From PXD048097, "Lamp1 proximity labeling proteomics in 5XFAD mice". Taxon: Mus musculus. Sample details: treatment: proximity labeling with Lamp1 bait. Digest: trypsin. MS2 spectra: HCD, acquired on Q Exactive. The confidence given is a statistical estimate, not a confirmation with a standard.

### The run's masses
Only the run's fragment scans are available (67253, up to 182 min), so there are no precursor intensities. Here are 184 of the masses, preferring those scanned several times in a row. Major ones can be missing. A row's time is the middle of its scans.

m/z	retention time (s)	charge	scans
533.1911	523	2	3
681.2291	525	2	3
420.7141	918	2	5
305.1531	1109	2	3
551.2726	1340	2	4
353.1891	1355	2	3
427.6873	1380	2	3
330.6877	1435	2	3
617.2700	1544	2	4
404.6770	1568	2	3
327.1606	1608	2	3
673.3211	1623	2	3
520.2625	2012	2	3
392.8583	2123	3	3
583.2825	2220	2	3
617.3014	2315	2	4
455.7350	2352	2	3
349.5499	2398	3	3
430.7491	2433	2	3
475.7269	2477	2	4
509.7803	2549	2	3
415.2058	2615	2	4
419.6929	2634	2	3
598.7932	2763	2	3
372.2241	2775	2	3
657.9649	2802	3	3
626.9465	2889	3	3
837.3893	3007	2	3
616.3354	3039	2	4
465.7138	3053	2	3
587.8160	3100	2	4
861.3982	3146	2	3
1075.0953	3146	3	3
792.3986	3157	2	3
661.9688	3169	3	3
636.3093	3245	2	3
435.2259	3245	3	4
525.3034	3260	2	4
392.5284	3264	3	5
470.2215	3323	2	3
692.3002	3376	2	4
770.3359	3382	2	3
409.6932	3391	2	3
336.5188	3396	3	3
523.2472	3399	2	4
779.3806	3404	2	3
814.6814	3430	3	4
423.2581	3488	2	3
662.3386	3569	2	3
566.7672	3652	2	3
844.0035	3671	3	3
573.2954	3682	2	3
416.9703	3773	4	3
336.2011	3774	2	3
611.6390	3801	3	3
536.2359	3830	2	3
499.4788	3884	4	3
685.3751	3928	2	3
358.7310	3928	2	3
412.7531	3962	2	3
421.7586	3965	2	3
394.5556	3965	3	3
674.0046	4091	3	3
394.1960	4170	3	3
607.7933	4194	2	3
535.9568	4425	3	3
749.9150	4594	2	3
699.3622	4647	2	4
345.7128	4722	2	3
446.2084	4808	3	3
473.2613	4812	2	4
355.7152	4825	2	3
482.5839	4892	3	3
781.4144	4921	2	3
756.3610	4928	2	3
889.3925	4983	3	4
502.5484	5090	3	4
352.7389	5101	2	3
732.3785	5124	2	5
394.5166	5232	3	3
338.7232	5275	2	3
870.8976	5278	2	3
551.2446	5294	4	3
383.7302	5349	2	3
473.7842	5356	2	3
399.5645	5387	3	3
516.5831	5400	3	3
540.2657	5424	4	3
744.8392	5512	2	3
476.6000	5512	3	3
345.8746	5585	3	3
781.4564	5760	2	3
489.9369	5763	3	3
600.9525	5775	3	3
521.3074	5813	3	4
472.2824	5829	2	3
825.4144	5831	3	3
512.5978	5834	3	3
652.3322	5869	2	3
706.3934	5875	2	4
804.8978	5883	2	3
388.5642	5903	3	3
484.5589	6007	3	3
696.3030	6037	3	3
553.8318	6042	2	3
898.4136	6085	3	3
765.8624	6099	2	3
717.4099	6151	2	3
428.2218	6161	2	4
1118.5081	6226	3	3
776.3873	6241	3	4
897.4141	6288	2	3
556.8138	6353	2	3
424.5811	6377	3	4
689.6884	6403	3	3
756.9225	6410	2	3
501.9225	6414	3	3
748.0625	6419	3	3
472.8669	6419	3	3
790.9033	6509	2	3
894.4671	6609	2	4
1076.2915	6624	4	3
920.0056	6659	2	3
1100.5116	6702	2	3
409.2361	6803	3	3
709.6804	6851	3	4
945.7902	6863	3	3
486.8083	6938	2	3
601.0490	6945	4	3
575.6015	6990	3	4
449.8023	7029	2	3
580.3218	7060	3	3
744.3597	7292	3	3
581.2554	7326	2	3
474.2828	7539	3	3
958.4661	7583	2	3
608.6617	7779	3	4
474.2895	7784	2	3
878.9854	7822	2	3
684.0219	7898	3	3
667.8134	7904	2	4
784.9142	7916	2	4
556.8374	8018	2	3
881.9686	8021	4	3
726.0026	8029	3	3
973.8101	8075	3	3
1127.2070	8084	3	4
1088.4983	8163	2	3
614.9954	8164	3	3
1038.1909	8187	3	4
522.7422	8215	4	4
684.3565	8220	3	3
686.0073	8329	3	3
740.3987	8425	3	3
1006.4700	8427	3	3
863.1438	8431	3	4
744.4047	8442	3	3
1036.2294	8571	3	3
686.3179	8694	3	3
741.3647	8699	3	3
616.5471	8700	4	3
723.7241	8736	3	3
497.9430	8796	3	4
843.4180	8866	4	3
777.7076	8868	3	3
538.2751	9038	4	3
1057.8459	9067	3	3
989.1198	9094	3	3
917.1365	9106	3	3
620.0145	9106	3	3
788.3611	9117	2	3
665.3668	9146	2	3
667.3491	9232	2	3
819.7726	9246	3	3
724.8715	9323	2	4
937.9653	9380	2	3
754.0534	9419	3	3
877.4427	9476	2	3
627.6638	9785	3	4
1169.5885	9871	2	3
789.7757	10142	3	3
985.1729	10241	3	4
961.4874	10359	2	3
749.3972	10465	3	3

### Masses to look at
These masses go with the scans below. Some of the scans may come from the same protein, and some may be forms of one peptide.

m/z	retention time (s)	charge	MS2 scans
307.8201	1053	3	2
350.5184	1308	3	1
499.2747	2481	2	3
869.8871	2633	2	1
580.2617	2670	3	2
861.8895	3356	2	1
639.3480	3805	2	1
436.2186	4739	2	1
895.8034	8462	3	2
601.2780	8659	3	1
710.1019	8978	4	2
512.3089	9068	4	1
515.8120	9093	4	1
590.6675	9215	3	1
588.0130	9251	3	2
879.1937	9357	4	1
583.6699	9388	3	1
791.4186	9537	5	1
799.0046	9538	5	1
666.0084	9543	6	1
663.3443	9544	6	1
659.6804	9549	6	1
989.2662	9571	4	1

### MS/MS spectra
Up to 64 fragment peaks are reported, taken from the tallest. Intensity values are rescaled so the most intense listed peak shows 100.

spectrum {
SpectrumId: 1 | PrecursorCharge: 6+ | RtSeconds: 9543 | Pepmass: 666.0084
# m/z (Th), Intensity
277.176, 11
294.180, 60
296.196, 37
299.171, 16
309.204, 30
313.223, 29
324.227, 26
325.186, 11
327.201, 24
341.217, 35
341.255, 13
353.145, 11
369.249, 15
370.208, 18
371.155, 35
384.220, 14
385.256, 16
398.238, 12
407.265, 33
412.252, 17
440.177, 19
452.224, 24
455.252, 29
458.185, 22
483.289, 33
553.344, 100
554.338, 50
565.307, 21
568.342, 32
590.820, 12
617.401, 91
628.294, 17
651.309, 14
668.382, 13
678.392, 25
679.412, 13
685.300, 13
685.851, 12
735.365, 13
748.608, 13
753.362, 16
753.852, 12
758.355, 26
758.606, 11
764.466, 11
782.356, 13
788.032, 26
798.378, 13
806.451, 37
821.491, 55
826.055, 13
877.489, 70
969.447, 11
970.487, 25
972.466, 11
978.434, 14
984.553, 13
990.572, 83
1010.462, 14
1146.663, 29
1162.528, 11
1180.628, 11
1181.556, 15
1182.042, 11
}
First choice: AIAIAAGVPVVPGTDSPISSLHEAHEFSNTYGFPIIFK with a potassium ion in place of a proton (+37.956 Da) (unlocalised) - 40%
Protein: a variant or close relative of Pyruvate carboxylase, mitochondrial (Pc, Q05920), if the peptide is right
Labelled peaks: 294.180 y2; 296.196 int VPV; 299.171 int AAGV; 309.204 y5++; 324.227 int PII; 325.186 int AGVP; 327.201 int AIAA; 341.255 a4; 369.249 b4; 371.155 int PGTD; 407.265 y3; 458.185 int PGTDS; 568.342 b7; 617.401 y5; 764.466 b9; 788.032 y20+++; 821.491 y7; 969.447 y16++; 984.553 y8; 1181.556 y20++

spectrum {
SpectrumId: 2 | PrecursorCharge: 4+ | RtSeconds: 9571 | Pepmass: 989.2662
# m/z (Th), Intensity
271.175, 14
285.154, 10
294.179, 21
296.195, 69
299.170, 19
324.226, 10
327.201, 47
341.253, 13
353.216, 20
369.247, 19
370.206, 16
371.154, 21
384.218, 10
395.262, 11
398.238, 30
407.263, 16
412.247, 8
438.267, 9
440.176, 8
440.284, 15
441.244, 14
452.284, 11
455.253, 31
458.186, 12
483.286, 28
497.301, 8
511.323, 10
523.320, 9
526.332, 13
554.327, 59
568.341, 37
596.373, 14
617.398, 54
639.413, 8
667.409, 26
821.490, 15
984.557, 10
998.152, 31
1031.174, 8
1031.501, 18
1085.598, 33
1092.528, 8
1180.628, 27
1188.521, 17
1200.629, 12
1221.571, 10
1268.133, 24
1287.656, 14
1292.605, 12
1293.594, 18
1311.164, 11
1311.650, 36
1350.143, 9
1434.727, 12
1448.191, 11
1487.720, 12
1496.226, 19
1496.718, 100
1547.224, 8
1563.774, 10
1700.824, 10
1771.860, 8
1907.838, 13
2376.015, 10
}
First choice: AIAIAAGVPVVPGTDSPISSLHEAHEFSN[Deamidated]TYGFPIIFK - 99%
Protein: a variant or close relative of Pyruvate carboxylase, mitochondrial (Pc, Q05920)
Labelled peaks: 294.179 y2; 296.195 int VPV; 299.170 int AAGV; 324.226 int PII; 327.201 int AIAA; 341.253 a4; 353.216 int GVPV; 369.247 b4; 371.154 int PGTD; 395.262 int VPVV; 407.263 y3; 440.284 b5; 458.186 int PGTDS; 511.323 b6; 568.341 b7; 617.398 y5; 639.413 a8; 667.409 b8; 821.490 y7; 984.557 y8; 998.152 y27+++; 1031.174 y28+++; 1031.501 y28+++ isotope; 1085.598 y9; 1200.629 y10; 1268.133 y22++; 1287.656 y11; 1311.650 y23++; 1434.727 y12; 1448.191 y26++; 1487.720 y27-H2O++; 1496.718 y27++; 1563.774 y13; 1700.824 y14; 1771.860 y15

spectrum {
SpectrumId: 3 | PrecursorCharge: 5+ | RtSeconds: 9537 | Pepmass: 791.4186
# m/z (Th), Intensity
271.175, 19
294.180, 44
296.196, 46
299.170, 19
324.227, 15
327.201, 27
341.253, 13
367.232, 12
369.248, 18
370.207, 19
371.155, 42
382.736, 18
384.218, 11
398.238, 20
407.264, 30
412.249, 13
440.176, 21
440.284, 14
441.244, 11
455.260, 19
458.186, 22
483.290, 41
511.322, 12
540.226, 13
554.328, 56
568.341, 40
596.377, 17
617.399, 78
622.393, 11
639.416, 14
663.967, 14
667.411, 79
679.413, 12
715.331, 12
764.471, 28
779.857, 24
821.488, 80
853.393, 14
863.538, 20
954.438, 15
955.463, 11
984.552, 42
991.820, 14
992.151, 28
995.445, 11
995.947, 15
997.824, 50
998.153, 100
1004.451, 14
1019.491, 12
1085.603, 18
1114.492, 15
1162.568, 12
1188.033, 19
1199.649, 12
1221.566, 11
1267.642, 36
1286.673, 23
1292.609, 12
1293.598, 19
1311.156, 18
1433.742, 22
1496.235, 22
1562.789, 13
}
Against scan 2, this peptide measures about 0.98 Da lighter. Recurring here: that scan's b7, b8, y2, y3, y5, y7, y8 and y9. Moved by the same mass, divided by the ion's charge: scan 2's y10 to 1199.649, y11 to 1286.673, y12 to 1433.742, y13 to 1562.789, y22++ to 1267.642.
First choice: AIAIAAGVPVVPGTDSPISSLHEAHEFSNTYGFPIIFK - 99%
Protein: a variant or close relative of Pyruvate carboxylase, mitochondrial (Pc, Q05920)
Labelled peaks: 294.180 y2; 296.196 int VPV; 299.170 int AAGV; 324.227 int PII; 327.201 int AIAA; 341.253 a4; 369.248 b4; 371.155 int PGTD; 382.736 y6++; 407.264 y3; 440.284 b5; 458.186 int PGTDS; 511.322 b6; 568.341 b7; 617.399 y5; 639.416 a8; 667.411 b8; 764.471 b9; 821.488 y7; 863.538 b10; 984.552 y8; 997.824 y27+++; 998.153 y27+++ isotope; 1085.603 y9; 1162.568 y20++; 1199.649 y10; 1267.642 y22++; 1286.673 y11; 1311.156 y23++; 1433.742 y12; 1496.235 y27++; 1562.789 y13

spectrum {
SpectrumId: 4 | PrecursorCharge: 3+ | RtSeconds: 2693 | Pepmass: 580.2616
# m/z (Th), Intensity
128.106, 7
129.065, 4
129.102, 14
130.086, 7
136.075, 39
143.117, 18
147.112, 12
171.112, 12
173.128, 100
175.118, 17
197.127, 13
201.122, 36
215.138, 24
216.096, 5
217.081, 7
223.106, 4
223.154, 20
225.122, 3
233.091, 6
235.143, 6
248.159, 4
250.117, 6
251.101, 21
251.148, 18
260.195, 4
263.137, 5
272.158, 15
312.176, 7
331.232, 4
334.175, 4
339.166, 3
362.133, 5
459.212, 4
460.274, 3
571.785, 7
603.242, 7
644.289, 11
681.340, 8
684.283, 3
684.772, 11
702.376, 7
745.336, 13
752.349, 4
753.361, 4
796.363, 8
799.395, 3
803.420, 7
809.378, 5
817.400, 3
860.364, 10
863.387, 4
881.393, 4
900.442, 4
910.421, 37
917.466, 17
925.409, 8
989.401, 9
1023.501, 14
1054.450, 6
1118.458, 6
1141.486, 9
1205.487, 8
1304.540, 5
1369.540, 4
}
First choice: TVAVYSEQ[Deamidated]DTGQM[Oxidation]HR - 99%
Protein: Pyruvate carboxylase, mitochondrial (Pc, Q05920)
Labelled peaks: 136.075 immonium Y; 143.117 int VA-CO; 171.112 int VA; 173.128 a2; 175.118 y1; 201.122 b2; 217.081 int SE; 223.106 int YS-CO; 233.091 int YS-H2O; 235.143 int VY-CO; 251.101 int YS; 263.137 int VY; 272.158 b3; 312.176 y2; 334.175 int AVY; 459.212 y3; 603.242 y10++; 644.289 y5; 681.340 y6-CH4SO; 684.772 y11++; 745.336 y6; 796.363 y7-CH4SO; 860.364 y7; 925.409 y8-CH4SO; 989.401 y8; 1054.450 y9-CH4SO; 1118.458 y9; 1141.486 y10-CH4SO; 1205.487 y10; 1304.540 y11-CH4SO

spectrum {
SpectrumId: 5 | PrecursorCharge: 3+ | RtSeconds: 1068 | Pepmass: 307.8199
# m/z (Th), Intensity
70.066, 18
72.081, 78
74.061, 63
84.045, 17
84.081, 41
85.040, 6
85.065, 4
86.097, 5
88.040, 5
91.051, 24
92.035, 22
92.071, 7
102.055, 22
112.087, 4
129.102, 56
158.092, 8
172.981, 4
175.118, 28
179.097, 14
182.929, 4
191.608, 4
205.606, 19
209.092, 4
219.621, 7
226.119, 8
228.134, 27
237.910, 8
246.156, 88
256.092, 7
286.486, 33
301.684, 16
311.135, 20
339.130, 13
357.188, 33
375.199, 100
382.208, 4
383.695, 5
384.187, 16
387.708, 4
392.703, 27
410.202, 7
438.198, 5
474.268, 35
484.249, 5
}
First choice: M[Oxidation]GDKVEAR - 99%
Protein: Pyruvate carboxylase, mitochondrial (Pc, Q05920)
Labelled peaks: 72.081 immonium V; 84.045 immonium E-H2O; 84.081 immonium K-NH3; 88.040 immonium D; 102.055 immonium E; 112.087 immonium R-NH3; 158.092 y1-NH3; 175.118 y1; 179.097 y3-H2O++; 246.156 y2; 256.092 b3-CH4SO; 286.486 precursor-CH4SO+++; 301.684 y5++; 357.188 y3-H2O; 375.199 y3; 384.187 b4-CH4SO; 387.708 y7++; 474.268 y4

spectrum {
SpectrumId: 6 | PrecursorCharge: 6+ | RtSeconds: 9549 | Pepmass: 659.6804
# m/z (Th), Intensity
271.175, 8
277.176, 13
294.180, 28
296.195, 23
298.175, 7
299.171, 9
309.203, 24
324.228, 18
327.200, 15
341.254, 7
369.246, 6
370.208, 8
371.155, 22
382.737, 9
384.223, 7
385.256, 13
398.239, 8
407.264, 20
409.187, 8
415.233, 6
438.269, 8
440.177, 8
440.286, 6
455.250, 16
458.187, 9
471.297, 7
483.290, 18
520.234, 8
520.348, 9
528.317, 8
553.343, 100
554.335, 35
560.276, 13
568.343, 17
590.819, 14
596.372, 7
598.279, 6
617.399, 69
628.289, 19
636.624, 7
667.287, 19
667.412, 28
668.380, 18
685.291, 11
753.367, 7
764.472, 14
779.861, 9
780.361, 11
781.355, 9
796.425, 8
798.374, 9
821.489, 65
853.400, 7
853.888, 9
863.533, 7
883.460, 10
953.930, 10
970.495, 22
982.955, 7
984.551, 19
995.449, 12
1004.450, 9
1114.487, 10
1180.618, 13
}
The same neutral mass as scan 3, at another charge and at about the same time. Shared peaks include scan 3's b9, b10, y2, y3, y5, y6++, y7 and y8.
First choice: AIAIAAGVPVVPGTDSPISSLHEAHEFSNTYGFPIIFK - 90%
Protein: a variant or close relative of Pyruvate carboxylase, mitochondrial (Pc, Q05920)
Labelled peaks: 294.180 y2; 296.195 int VPV; 298.175 int SPI; 299.171 int AAGV; 309.203 y5++; 324.228 int PII; 327.200 int AIAA; 341.254 a4; 369.246 b4; 371.155 int PGTD; 382.737 y6++; 407.264 y3; 415.233 int GFPI; 440.286 b5; 458.187 int PGTDS; 471.297 int FPII; 520.348 y4; 568.343 b7; 617.399 y5; 667.412 b8; 764.472 b9; 821.489 y7; 863.533 b10; 984.551 y8

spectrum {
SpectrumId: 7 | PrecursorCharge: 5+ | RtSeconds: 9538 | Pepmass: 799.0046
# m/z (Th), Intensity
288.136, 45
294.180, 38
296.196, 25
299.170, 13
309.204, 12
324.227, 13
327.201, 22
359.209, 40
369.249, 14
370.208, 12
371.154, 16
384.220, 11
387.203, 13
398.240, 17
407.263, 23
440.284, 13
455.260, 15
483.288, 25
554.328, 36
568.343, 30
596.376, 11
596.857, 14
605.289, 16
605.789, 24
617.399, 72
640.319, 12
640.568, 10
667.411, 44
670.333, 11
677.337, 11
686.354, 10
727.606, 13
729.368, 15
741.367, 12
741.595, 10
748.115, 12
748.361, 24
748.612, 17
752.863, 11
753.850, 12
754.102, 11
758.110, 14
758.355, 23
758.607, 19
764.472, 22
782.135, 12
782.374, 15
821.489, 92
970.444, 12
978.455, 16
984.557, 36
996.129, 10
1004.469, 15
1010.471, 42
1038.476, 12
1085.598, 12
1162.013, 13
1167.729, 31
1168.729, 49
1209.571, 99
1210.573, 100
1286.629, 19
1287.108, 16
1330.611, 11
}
First choice: AIAIAAGVPVVPGTDSPISSLHEAHEFSNTYGFPIIFK and a calcium ion in place of two protons (+37.947 Da), position not fixed by the fragments - 40%
Protein: a variant or close relative of Pyruvate carboxylase, mitochondrial (Pc, Q05920), if the peptide is right
Labelled peaks: 294.180 y2; 296.196 int VPV; 299.170 int AAGV; 309.204 y5++; 324.227 int PII; 327.201 int AIAA; 369.249 b4; 407.263 y3; 440.284 b5; 568.343 b7; 617.399 y5; 667.411 b8; 821.489 y7; 984.557 y8; 1010.471 y27+++; 1085.598 y9

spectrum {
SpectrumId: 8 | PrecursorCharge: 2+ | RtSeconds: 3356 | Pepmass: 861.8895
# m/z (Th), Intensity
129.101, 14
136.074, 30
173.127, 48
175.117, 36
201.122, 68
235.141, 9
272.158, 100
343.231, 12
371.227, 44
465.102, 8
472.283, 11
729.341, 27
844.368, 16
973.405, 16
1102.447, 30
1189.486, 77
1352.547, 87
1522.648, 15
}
Compared with scan 4, this peptide measures about 16.00 Da lighter. Recurring here: that scan's b2, b3 and y1. Shifted by that mass: scan 4's y6 to 729.341, y7 to 844.368, y8 to 973.405, y9 to 1102.447, y10 to 1189.486.
First choice: TVAVYSEQ[Deamidated]DTGQMHR - 99%
Protein: Pyruvate carboxylase, mitochondrial (Pc, Q05920)
Labelled peaks: 136.074 immonium Y; 173.127 a2; 175.117 y1; 201.122 b2; 272.158 b3; 343.231 a4; 371.227 b4; 729.341 y6; 844.368 y7; 973.405 y8; 1102.447 y9; 1189.486 y10; 1352.547 y11; 1522.648 y13

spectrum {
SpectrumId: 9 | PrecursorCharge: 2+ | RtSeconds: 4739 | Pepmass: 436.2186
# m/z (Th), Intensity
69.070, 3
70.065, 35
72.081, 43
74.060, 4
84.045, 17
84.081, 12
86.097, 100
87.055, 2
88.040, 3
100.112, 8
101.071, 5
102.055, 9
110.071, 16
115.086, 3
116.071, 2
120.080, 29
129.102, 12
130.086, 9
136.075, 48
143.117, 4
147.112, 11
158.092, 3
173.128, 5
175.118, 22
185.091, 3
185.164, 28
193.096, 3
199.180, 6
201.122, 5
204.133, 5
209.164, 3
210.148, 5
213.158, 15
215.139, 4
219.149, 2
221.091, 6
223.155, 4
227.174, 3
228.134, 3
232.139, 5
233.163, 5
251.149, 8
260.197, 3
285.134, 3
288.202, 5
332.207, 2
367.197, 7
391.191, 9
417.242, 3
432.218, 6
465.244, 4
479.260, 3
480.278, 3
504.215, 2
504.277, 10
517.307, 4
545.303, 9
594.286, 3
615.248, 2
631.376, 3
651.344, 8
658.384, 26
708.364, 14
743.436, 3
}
First choice: YGFLSER - 80%
Protein: Pyruvate carboxylase, mitochondrial (Pc, Q05920), if the peptide is right
Labelled peaks: 84.045 immonium E-H2O; 86.097 immonium L/I; 102.055 immonium E; 120.080 immonium F; 136.075 immonium Y; 158.092 y1-NH3; 175.118 y1; 193.096 a2; 221.091 b2; 391.191 y3; 504.277 y4; 651.344 y5; 708.364 y6

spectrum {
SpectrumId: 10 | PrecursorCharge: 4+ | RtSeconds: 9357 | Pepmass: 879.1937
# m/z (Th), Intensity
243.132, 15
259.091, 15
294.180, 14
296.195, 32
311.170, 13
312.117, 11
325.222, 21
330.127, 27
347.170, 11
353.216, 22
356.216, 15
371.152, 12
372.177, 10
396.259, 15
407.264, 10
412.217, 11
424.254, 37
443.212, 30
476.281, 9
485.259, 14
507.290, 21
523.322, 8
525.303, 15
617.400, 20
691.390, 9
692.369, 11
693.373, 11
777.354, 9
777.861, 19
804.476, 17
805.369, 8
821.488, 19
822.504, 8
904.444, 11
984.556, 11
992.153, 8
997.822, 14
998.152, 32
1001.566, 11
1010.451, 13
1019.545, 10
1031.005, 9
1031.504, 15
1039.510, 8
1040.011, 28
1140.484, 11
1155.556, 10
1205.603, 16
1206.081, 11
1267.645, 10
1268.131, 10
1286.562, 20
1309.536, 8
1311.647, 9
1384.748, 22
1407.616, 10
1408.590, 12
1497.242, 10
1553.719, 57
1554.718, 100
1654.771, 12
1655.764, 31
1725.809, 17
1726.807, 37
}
Compared with scan 6, the neutral mass is about 439.29 Da lighter. The peaks in common include that scan's y2, y3, y5, y7 and y8.
First choice: AGVPVVPGTDSPISSLHEAHEFSNTYGFPIIFK - 90%
Protein: a variant or close relative of Pyruvate carboxylase, mitochondrial (Pc, Q05920)
Labelled peaks: 294.180 y2; 396.259 a5; 407.264 y3; 424.254 b5; 523.322 b6; 617.400 y5; 821.488 y7; 984.556 y8; 997.822 y27+++; 998.152 y27+++ isotope; 1206.081 b24-H2O++; 1267.645 y22++

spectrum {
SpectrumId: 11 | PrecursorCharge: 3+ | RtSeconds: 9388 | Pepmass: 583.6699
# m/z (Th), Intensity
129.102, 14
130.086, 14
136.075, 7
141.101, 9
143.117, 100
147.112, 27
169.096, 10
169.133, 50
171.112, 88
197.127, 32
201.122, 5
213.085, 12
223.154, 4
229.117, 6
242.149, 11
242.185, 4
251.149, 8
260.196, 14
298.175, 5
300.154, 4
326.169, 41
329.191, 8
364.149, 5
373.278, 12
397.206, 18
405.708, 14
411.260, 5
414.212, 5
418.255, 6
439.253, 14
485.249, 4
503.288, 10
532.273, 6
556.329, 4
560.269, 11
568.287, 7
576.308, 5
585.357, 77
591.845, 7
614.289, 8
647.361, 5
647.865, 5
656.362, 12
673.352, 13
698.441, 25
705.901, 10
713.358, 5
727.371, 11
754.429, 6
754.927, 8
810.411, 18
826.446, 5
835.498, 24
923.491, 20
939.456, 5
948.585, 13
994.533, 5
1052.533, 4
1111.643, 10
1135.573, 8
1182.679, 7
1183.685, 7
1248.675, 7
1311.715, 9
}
First choice: GLAPVQ[Deamidated]AYLHIPDIIK - 98%
Protein: Pyruvate carboxylase, mitochondrial (Pc, Q05920)
Labelled peaks: 129.102 y1-H2O; 130.086 y1-NH3; 136.075 immonium Y; 141.101 int AP-CO; 143.117 a2; 147.112 y1; 169.096 int AP; 169.133 int PV-CO; 171.112 b2; 197.127 int PV; 201.122 int VQ[Deamidated]-CO; 213.085 int PD; 223.154 int LH-CO; 229.117 int VQ[Deamidated]; 242.149 b3; 242.185 y2-H2O; 251.149 int LH; 260.196 y2; 300.154 int VQ[Deamidated]A; 326.169 int PVQ[Deamidated]; 364.149 int Q[Deamidated]AY; 373.278 y3; 397.206 int APVQ[Deamidated]; 414.212 int YLH; 418.255 y7++; 439.253 int IPDI; 485.249 int AYLH; 503.288 y13+++; 556.329 y9++; 560.269 int PVQ[Deamidated]AY; 585.357 y5; 591.845 y10++; 647.361 y11-H2O++; 647.865 y11-H2O++ isotope; 656.362 y11++; 673.352 int PVQ[Deamidated]AYL; 698.441 y6; 705.901 y12++; 754.429 y13++; 754.927 y13++ isotope; 835.498 y7; 948.585 y8; 1111.643 y9; 1182.679 y10; 1183.685 y10 isotope; 1311.715 y11

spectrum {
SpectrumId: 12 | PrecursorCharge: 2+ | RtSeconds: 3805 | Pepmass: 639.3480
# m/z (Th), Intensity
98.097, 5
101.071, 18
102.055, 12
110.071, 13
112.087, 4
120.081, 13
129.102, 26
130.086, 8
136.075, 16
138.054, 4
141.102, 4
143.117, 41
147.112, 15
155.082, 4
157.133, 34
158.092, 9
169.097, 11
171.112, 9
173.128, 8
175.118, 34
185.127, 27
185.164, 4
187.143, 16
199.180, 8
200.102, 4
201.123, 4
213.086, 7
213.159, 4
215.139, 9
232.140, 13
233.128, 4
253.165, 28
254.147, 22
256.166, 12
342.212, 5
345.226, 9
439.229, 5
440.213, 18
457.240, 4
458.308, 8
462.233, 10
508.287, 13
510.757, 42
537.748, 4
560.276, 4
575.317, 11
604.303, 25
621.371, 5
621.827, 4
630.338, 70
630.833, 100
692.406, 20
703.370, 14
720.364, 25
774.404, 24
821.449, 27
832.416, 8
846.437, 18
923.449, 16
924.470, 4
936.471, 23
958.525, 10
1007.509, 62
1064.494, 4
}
First choice: QK[Methyl]ADEAYLIGR - 90%
Protein: Pyruvate carboxylase, mitochondrial (Pc, Q05920)
Labelled peaks: 101.071 a1; 102.055 immonium E; 112.087 immonium R-NH3; 136.075 immonium Y; 143.117 int IG-CO; 158.092 y1-NH3; 171.112 int IG; 175.118 y1; 232.140 y2; 253.165 b2-H2O; 254.147 b2-NH3; 342.212 b3; 345.226 y3; 439.229 b4-H2O; 440.213 b4-NH3; 457.240 b4; 458.308 y4; 575.317 y10++; 621.371 y5; 630.338 precursor-H2O++; 630.833 precursor-NH3++; 692.406 y6; 821.449 y7; 936.471 y8; 1007.509 y9

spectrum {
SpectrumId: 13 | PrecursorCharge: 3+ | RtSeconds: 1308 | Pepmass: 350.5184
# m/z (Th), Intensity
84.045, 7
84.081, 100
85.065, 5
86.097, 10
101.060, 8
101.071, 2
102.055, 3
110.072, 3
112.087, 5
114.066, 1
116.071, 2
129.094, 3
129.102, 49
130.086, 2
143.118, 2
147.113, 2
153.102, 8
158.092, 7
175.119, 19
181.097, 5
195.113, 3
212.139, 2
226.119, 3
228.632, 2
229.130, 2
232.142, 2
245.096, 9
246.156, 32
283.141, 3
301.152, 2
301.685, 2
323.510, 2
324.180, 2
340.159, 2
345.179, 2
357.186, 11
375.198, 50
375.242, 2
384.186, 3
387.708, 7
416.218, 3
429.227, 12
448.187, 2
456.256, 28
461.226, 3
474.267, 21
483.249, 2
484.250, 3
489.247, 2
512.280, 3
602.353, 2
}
Relative to scan 5, this peptide measures about 128.10 Da heavier. Shared peaks include scan 5's y1, y2, y3, y4, y5++ and y7++.
First choice: KM[Oxidation]GDKVEAR - 99%
Protein: Pyruvate carboxylase, mitochondrial (Pc, Q05920)
Labelled peaks: 84.045 immonium E-H2O; 84.081 immonium K-NH3; 102.055 immonium E; 112.087 immonium R-NH3; 158.092 y1-NH3; 175.119 y1; 212.139 b2-CH4SO; 228.632 y4-H2O++; 229.130 y2-NH3; 246.156 y2; 301.152 int GDK; 301.685 y5++; 357.186 y3-H2O; 375.198 y3; 384.186 b4-CH4SO; 387.708 y7++; 429.227 y8-CH4SO++; 448.187 b4; 456.256 y4-H2O; 461.226 y8++; 474.267 y4; 512.280 b5-CH4SO

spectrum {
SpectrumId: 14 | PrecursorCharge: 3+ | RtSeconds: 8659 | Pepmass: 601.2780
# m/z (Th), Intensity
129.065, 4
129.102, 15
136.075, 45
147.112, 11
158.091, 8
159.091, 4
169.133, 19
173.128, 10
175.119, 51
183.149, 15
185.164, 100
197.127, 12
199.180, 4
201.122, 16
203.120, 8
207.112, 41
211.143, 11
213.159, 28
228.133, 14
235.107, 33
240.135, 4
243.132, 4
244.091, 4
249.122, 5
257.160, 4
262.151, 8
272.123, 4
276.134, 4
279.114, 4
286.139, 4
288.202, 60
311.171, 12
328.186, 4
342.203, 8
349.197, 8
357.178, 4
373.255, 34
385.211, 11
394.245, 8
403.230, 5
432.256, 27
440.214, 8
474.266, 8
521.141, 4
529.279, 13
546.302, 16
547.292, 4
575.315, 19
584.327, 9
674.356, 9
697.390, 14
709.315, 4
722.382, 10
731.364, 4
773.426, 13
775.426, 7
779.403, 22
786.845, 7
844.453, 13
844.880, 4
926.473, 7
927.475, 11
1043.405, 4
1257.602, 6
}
First choice: IVGDLAQFM[Oxidation]VQNGC[Trioxidation]SR - 30%
Protein: a variant or close relative of Pyruvate carboxylase, mitochondrial (Pc, Q05920), if the peptide is right
Labelled peaks: 158.091 y1-NH3; 175.119 y1; 185.164 a2; 213.159 b2; 262.151 y2; 272.123 int VGD; 286.139 int GDL; 357.178 int GDLA; 385.211 b4; 697.390 b7; 709.315 y12++; 844.453 b8; 844.880 y15++

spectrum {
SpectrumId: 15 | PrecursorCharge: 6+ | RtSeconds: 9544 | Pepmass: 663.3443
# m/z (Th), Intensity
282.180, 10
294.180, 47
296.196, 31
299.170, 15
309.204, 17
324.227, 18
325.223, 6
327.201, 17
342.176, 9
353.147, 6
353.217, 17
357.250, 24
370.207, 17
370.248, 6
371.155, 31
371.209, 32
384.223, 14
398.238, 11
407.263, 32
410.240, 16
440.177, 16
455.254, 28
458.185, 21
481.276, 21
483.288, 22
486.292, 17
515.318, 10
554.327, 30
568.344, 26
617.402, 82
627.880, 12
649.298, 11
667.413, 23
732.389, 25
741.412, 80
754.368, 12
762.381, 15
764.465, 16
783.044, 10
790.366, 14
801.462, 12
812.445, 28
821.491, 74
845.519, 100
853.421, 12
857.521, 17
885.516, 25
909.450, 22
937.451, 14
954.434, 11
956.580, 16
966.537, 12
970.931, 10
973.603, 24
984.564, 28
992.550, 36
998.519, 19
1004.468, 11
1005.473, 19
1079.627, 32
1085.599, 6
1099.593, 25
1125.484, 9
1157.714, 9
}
First choice: AIAIAAGVPVVPGTDSPISSLHEAHEFSNTFGFPIIFK with a potassium ion in place of a proton (+37.956 Da) (unlocalised) - 40%
Protein: Pyruvate carboxylase, mitochondrial (Pc, Q05920), if the peptide is right
Labelled peaks: 294.180 y2; 296.196 int VPV; 299.170 int AAGV; 309.204 y5++; 324.227 int PII; 327.201 int AIAA; 353.217 int GVPV; 371.155 int PGTD; 407.263 y3; 458.185 int PGTDS; 568.344 b7; 617.402 y5; 667.413 b8; 764.465 b9; 821.491 y7; 845.519 b10-H2O; 853.421 b26+++

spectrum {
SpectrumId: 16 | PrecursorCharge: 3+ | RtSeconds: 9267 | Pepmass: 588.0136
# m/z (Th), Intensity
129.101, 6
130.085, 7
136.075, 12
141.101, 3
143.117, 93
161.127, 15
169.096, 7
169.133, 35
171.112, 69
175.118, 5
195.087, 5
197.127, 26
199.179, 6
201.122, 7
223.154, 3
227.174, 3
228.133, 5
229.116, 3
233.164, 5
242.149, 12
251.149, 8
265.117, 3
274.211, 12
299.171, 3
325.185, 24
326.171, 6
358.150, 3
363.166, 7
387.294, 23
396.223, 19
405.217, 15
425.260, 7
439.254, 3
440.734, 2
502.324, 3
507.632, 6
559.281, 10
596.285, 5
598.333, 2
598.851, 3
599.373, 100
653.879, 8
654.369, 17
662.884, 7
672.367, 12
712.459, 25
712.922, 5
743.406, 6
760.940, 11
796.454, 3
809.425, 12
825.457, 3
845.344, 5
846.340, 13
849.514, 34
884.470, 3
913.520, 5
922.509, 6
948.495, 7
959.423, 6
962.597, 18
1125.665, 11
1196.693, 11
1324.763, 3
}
First choice: unknown

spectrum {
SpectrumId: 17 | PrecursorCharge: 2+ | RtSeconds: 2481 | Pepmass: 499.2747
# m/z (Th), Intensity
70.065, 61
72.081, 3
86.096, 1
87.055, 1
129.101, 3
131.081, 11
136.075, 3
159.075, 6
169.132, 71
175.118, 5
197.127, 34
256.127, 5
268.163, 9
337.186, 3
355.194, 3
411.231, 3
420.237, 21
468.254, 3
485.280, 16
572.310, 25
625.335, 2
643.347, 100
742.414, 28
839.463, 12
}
First choice: SAPVASPNVR - 99%
Protein: Pyruvate carboxylase, mitochondrial (Pc, Q05920)
Labelled peaks: 70.065 immonium P; 72.081 immonium V; 87.055 immonium N; 131.081 a2; 159.075 b2; 169.132 int PV-CO; 175.118 y1; 197.127 int PV; 256.127 b3; 268.163 int APV; 337.186 b4-H2O; 355.194 b4; 411.231 y8-H2O++; 420.237 y8++; 468.254 y4-NH3; 485.280 y4; 572.310 y5; 625.335 y6-H2O; 643.347 y6; 742.414 y7; 839.463 y8

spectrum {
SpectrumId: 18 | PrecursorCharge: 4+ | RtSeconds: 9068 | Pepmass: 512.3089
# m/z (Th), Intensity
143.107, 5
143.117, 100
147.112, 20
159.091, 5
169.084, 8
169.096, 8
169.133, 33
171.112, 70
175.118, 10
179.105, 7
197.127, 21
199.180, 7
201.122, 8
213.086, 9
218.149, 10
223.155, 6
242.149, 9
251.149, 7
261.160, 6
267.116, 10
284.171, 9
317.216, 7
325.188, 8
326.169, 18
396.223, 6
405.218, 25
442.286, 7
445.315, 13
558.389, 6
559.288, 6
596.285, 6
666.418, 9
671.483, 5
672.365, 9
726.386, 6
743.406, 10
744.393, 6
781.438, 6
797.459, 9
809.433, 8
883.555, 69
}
Relative to scan 11, this peptide measures about 297.22 Da heavier. The peaks in common include that scan's b2, b3 and y1.
First choice: GLAPVQAYLHIPDIIKVAK - 99%
Protein: Pyruvate carboxylase, mitochondrial (Pc, Q05920)
Labelled peaks: 143.117 a2; 147.112 y1; 169.096 int AP; 169.133 int PV-CO; 171.112 b2; 197.127 int PV; 201.122 y2-NH3; 213.086 int PD; 218.149 y2; 223.155 int LH-CO; 242.149 b3; 251.149 int LH; 317.216 y3; 325.188 int PVQ; 326.169 int IPD; 396.223 int APVQ; 442.286 y8++; 445.315 y4; 558.389 y5; 559.288 int PVQAY; 666.418 int PDIIKV; 671.483 y6; 672.365 int PVQAYL; 883.555 y8

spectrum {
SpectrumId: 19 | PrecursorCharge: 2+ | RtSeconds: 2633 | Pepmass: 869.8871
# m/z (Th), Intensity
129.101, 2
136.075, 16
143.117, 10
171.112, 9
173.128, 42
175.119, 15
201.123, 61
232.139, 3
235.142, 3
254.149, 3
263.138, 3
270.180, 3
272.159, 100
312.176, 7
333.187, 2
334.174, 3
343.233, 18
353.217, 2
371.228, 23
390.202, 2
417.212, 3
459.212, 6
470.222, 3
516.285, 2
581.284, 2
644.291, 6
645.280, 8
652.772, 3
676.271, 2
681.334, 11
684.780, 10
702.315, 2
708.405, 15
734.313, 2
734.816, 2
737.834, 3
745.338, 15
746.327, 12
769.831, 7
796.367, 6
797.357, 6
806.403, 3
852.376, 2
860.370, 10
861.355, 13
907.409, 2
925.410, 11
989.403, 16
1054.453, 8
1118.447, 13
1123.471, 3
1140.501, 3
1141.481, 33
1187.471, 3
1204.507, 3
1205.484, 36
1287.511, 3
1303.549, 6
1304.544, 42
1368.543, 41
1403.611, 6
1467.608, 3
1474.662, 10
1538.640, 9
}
The same neutral mass as scan 4, at another charge. Shared peaks include that scan's y3, y5, y6, y7, y8, y9, y10 and y11++.
First choice: TVAVYSEQ[Deamidated]DTGQM[Oxidation]HR - 90% / TVAVYSEQDTGQ[Deamidated]M[Oxidation]HR - 5%
Protein: Pyruvate carboxylase, mitochondrial (Pc, Q05920)
Labelled peaks (top candidate): 136.075 immonium Y; 143.117 int VA-CO; 171.112 int VA; 173.128 a2; 175.119 y1; 201.123 b2; 235.142 int VY-CO; 254.149 b3-H2O; 263.138 int VY; 270.180 int VAV; 272.159 b3; 312.176 y2; 334.174 int AVY; 343.233 a4; 353.217 b4-H2O; 371.228 b4; 459.212 y3; 516.285 b5-H2O; 644.291 y5; 652.772 y11-CH4SO++; 676.271 y11-NH3++; 684.780 y11++; 702.315 y12-CH4SO++; 734.313 y12++; 734.816 y12++ isotope; 745.338 y6; 769.831 y13++; 796.367 y7-CH4SO; 860.370 y7; 925.410 y8-CH4SO; 989.403 y8; 1054.453 y9-CH4SO; 1118.447 y9; 1141.481 y10-CH4SO; 1187.471 y10-H2O; 1205.484 y10; 1304.544 y11-CH4SO; 1368.543 y11; 1403.611 y12-CH4SO; 1467.608 y12; 1538.640 y13

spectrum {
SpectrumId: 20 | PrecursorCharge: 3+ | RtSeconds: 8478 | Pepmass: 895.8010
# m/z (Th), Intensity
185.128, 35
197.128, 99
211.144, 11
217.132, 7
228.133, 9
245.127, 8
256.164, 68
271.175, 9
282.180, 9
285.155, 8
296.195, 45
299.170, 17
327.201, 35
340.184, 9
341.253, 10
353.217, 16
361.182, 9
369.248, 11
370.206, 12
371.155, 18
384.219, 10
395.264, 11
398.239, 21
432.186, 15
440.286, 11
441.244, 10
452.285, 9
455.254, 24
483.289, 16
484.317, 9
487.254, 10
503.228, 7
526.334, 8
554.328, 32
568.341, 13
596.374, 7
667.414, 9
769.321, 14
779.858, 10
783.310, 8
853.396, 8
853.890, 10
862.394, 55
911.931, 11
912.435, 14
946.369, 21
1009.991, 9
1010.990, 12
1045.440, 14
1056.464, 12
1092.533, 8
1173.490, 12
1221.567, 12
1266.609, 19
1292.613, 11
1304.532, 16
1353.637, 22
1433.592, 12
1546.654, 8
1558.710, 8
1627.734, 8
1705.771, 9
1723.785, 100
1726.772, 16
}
Compared with scan 6, this peptide measures about 1267.66 Da lighter. The peaks in common include scan 6's b4, b5, b7 and b8.
First choice: AIAIAAGVPVVPGTDSPISSLHEAHEF - 99%
Protein: Pyruvate carboxylase, mitochondrial (Pc, Q05920)
Labelled peaks: 185.128 b2; 228.133 int AGV; 256.164 b3; 296.195 int VPV; 299.170 int AAGV; 327.201 int AIAA; 341.253 a4; 353.217 int GVPV; 369.248 b4; 371.155 int PGTD; 395.264 int VPVV; 432.186 y3; 440.286 b5; 503.228 y4; 568.341 b7; 667.414 b8; 769.321 y6; 853.396 y16-H2O++; 853.890 y16-H2O++ isotope; 862.394 y16++; 911.931 y17++; 912.435 y17++ isotope; 1009.991 y19++; 1056.464 y9; 1266.609 y11; 1353.637 y12; 1705.771 y16-H2O; 1723.785 y16

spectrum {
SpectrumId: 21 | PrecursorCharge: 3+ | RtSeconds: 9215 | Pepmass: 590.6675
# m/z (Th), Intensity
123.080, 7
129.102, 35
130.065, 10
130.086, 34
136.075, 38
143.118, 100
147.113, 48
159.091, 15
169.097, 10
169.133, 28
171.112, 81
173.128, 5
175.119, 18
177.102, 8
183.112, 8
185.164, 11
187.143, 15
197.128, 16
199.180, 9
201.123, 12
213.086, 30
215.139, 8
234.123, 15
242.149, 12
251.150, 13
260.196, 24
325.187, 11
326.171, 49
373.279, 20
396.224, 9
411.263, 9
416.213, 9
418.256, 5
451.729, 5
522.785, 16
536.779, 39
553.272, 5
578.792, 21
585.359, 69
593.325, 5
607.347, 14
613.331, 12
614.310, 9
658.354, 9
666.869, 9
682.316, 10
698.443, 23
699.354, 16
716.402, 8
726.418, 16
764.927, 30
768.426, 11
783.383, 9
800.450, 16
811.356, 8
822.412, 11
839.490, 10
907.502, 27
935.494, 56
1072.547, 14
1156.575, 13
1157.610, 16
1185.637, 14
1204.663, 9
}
First choice: no confident match

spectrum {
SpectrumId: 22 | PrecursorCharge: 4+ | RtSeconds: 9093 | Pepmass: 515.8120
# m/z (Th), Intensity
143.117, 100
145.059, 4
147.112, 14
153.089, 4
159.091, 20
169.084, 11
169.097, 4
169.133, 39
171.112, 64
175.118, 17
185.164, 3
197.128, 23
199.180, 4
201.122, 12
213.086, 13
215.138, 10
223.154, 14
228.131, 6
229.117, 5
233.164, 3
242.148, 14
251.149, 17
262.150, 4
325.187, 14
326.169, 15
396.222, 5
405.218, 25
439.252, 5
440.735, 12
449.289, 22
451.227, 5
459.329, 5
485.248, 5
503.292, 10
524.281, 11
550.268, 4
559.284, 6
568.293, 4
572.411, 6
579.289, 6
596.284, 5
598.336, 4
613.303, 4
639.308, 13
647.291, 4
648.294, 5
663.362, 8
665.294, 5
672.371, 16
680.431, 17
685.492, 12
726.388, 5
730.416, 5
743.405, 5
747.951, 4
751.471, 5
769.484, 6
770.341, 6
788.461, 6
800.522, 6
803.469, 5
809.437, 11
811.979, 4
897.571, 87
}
Against scan 18, this peptide measures about 14.01 Da heavier. The peaks in common include that scan's b2, b3 and y1. Shifted by that mass, divided by the ion's charge: that scan's y4 to 459.329, y5 to 572.411, y6 to 685.492, y8 to 897.571, y8++ to 449.289.
First choice: GLAPVQAYLHIPDIIK[Methyl]VAK - 80% / GLAPVQAYLHIPDIIKVAK[Methyl] - 5%
Protein: Pyruvate carboxylase, mitochondrial (Pc, Q05920)
Labelled peaks (top candidate): 143.117 a2; 147.112 y1; 169.097 int AP; 169.133 int PV-CO; 171.112 b2; 197.128 int PV; 201.122 y2-NH3; 213.086 int PD; 223.154 int LH-CO; 228.131 int VQ; 229.117 int DI; 242.148 b3; 251.149 int LH; 325.187 int PVQ; 326.169 int IPD; 396.222 int APVQ; 439.252 int IPDI; 449.289 y8++; 459.329 y4; 485.248 int AYLH; 559.284 int PVQAY; 572.411 y5; 672.371 int PVQAYL; 680.431 int PDIIK[Methyl]V; 685.492 y6; 747.951 y13++; 800.522 y7; 803.469 y14-NH3++; 811.979 y14++; 897.571 y8

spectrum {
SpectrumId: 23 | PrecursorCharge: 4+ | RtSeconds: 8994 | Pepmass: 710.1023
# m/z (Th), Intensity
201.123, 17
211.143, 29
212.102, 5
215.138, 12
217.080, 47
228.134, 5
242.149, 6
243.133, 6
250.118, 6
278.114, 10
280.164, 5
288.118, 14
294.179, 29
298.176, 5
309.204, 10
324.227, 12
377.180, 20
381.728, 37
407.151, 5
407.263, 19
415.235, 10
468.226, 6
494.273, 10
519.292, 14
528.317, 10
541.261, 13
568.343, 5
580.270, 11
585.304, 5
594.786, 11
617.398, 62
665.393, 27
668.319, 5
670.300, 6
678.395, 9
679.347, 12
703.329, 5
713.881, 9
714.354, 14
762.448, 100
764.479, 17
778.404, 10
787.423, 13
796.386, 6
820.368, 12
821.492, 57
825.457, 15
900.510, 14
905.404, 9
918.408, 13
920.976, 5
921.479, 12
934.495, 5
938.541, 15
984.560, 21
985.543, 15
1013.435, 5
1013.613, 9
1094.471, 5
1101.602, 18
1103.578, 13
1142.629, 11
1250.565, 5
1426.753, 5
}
Relative to scan 10, this peptide measures about 676.37 Da lighter. Shared peaks include that scan's y2, y3, y5, y7 and y8.
First choice: TDSPISSLHEAHEFSNTYGFPIIFK - 90%
Protein: a variant or close relative of Pyruvate carboxylase, mitochondrial (Pc, Q05920)
Labelled peaks: 217.080 b2; 280.164 int SPI-H2O; 294.179 y2; 298.176 int SPI; 309.204 y5++; 324.227 int PII; 407.263 y3; 415.235 int GFPI; 617.398 y5; 670.300 b7-H2O; 764.479 y6; 821.492 y7; 918.408 b17-H2O++; 984.560 y8

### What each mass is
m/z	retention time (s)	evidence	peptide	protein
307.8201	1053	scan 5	M[Oxidation]GDKVEAR	Pc
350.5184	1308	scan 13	KM[Oxidation]GDKVEAR	Pc
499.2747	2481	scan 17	SAPVASPNVR	Pc
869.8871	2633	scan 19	TVAVYSEQ[Deamidated]DTGQM[Oxidation]HR (site uncertain)	Pc
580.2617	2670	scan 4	TVAVYSEQ[Deamidated]DTGQM[Oxidation]HR	Pc
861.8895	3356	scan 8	TVAVYSEQ[Deamidated]DTGQMHR	Pc
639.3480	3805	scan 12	QK[Methyl]ADEAYLIGR	Pc
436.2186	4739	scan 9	YGFLSER (uncertain)	Pc, if the peptide is right
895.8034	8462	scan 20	AIAIAAGVPVVPGTDSPISSLHEAHEF	Pc
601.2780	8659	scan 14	IVGDLAQFM[Oxidation]VQNGC[Trioxidation]SR (only a guess)	a variant or close relative of Pc, if the peptide is right
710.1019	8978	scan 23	TDSPISSLHEAHEFSNTYGFPIIFK	a variant or close relative of Pc
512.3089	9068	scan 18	GLAPVQAYLHIPDIIKVAK	Pc
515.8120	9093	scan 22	GLAPVQAYLHIPDIIK[Methyl]VAK (site uncertain)	Pc
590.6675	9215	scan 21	unknown	-
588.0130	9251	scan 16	unknown	-
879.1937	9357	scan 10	AGVPVVPGTDSPISSLHEAHEFSNTYGFPIIFK	a variant or close relative of Pc
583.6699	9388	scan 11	GLAPVQ[Deamidated]AYLHIPDIIK	Pc
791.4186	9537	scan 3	AIAIAAGVPVVPGTDSPISSLHEAHEFSNTYGFPIIFK	a variant or close relative of Pc
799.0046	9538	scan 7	AIAIAAGVPVVPGTDSPISSLHEAHEFSNTYGFPIIFK plus a calcium ion in place of two protons (+37.947 Da), site not determined (only a guess)	a variant or close relative of Pc, if the peptide is right
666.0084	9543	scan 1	AIAIAAGVPVVPGTDSPISSLHEAHEFSNTYGFPIIFK + a potassium ion in place of a proton (+37.956 Da) (site open) (only a guess)	a variant or close relative of Pc, if the peptide is right
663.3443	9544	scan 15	AIAIAAGVPVVPGTDSPISSLHEAHEFSNTFGFPIIFK plus a potassium ion in place of a proton (+37.956 Da), site not determined (only a guess)	Pc, if the peptide is right
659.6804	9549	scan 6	AIAIAAGVPVVPGTDSPISSLHEAHEFSNTYGFPIIFK	a variant or close relative of Pc
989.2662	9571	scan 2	AIAIAAGVPVVPGTDSPISSLHEAHEFSN[Deamidated]TYGFPIIFK	a variant or close relative of Pc

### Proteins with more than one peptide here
- Scans 2, 3, 4, 5, 6, 8, 10, 11, 12, 13, 17, 18, 19, 20, 22 and 23: 11 peptides of Pyruvate carboxylase, mitochondrial (Pc, Q05920) or of its close relatives. Scans 1, 7, 9, 14 and 15 may belong here too.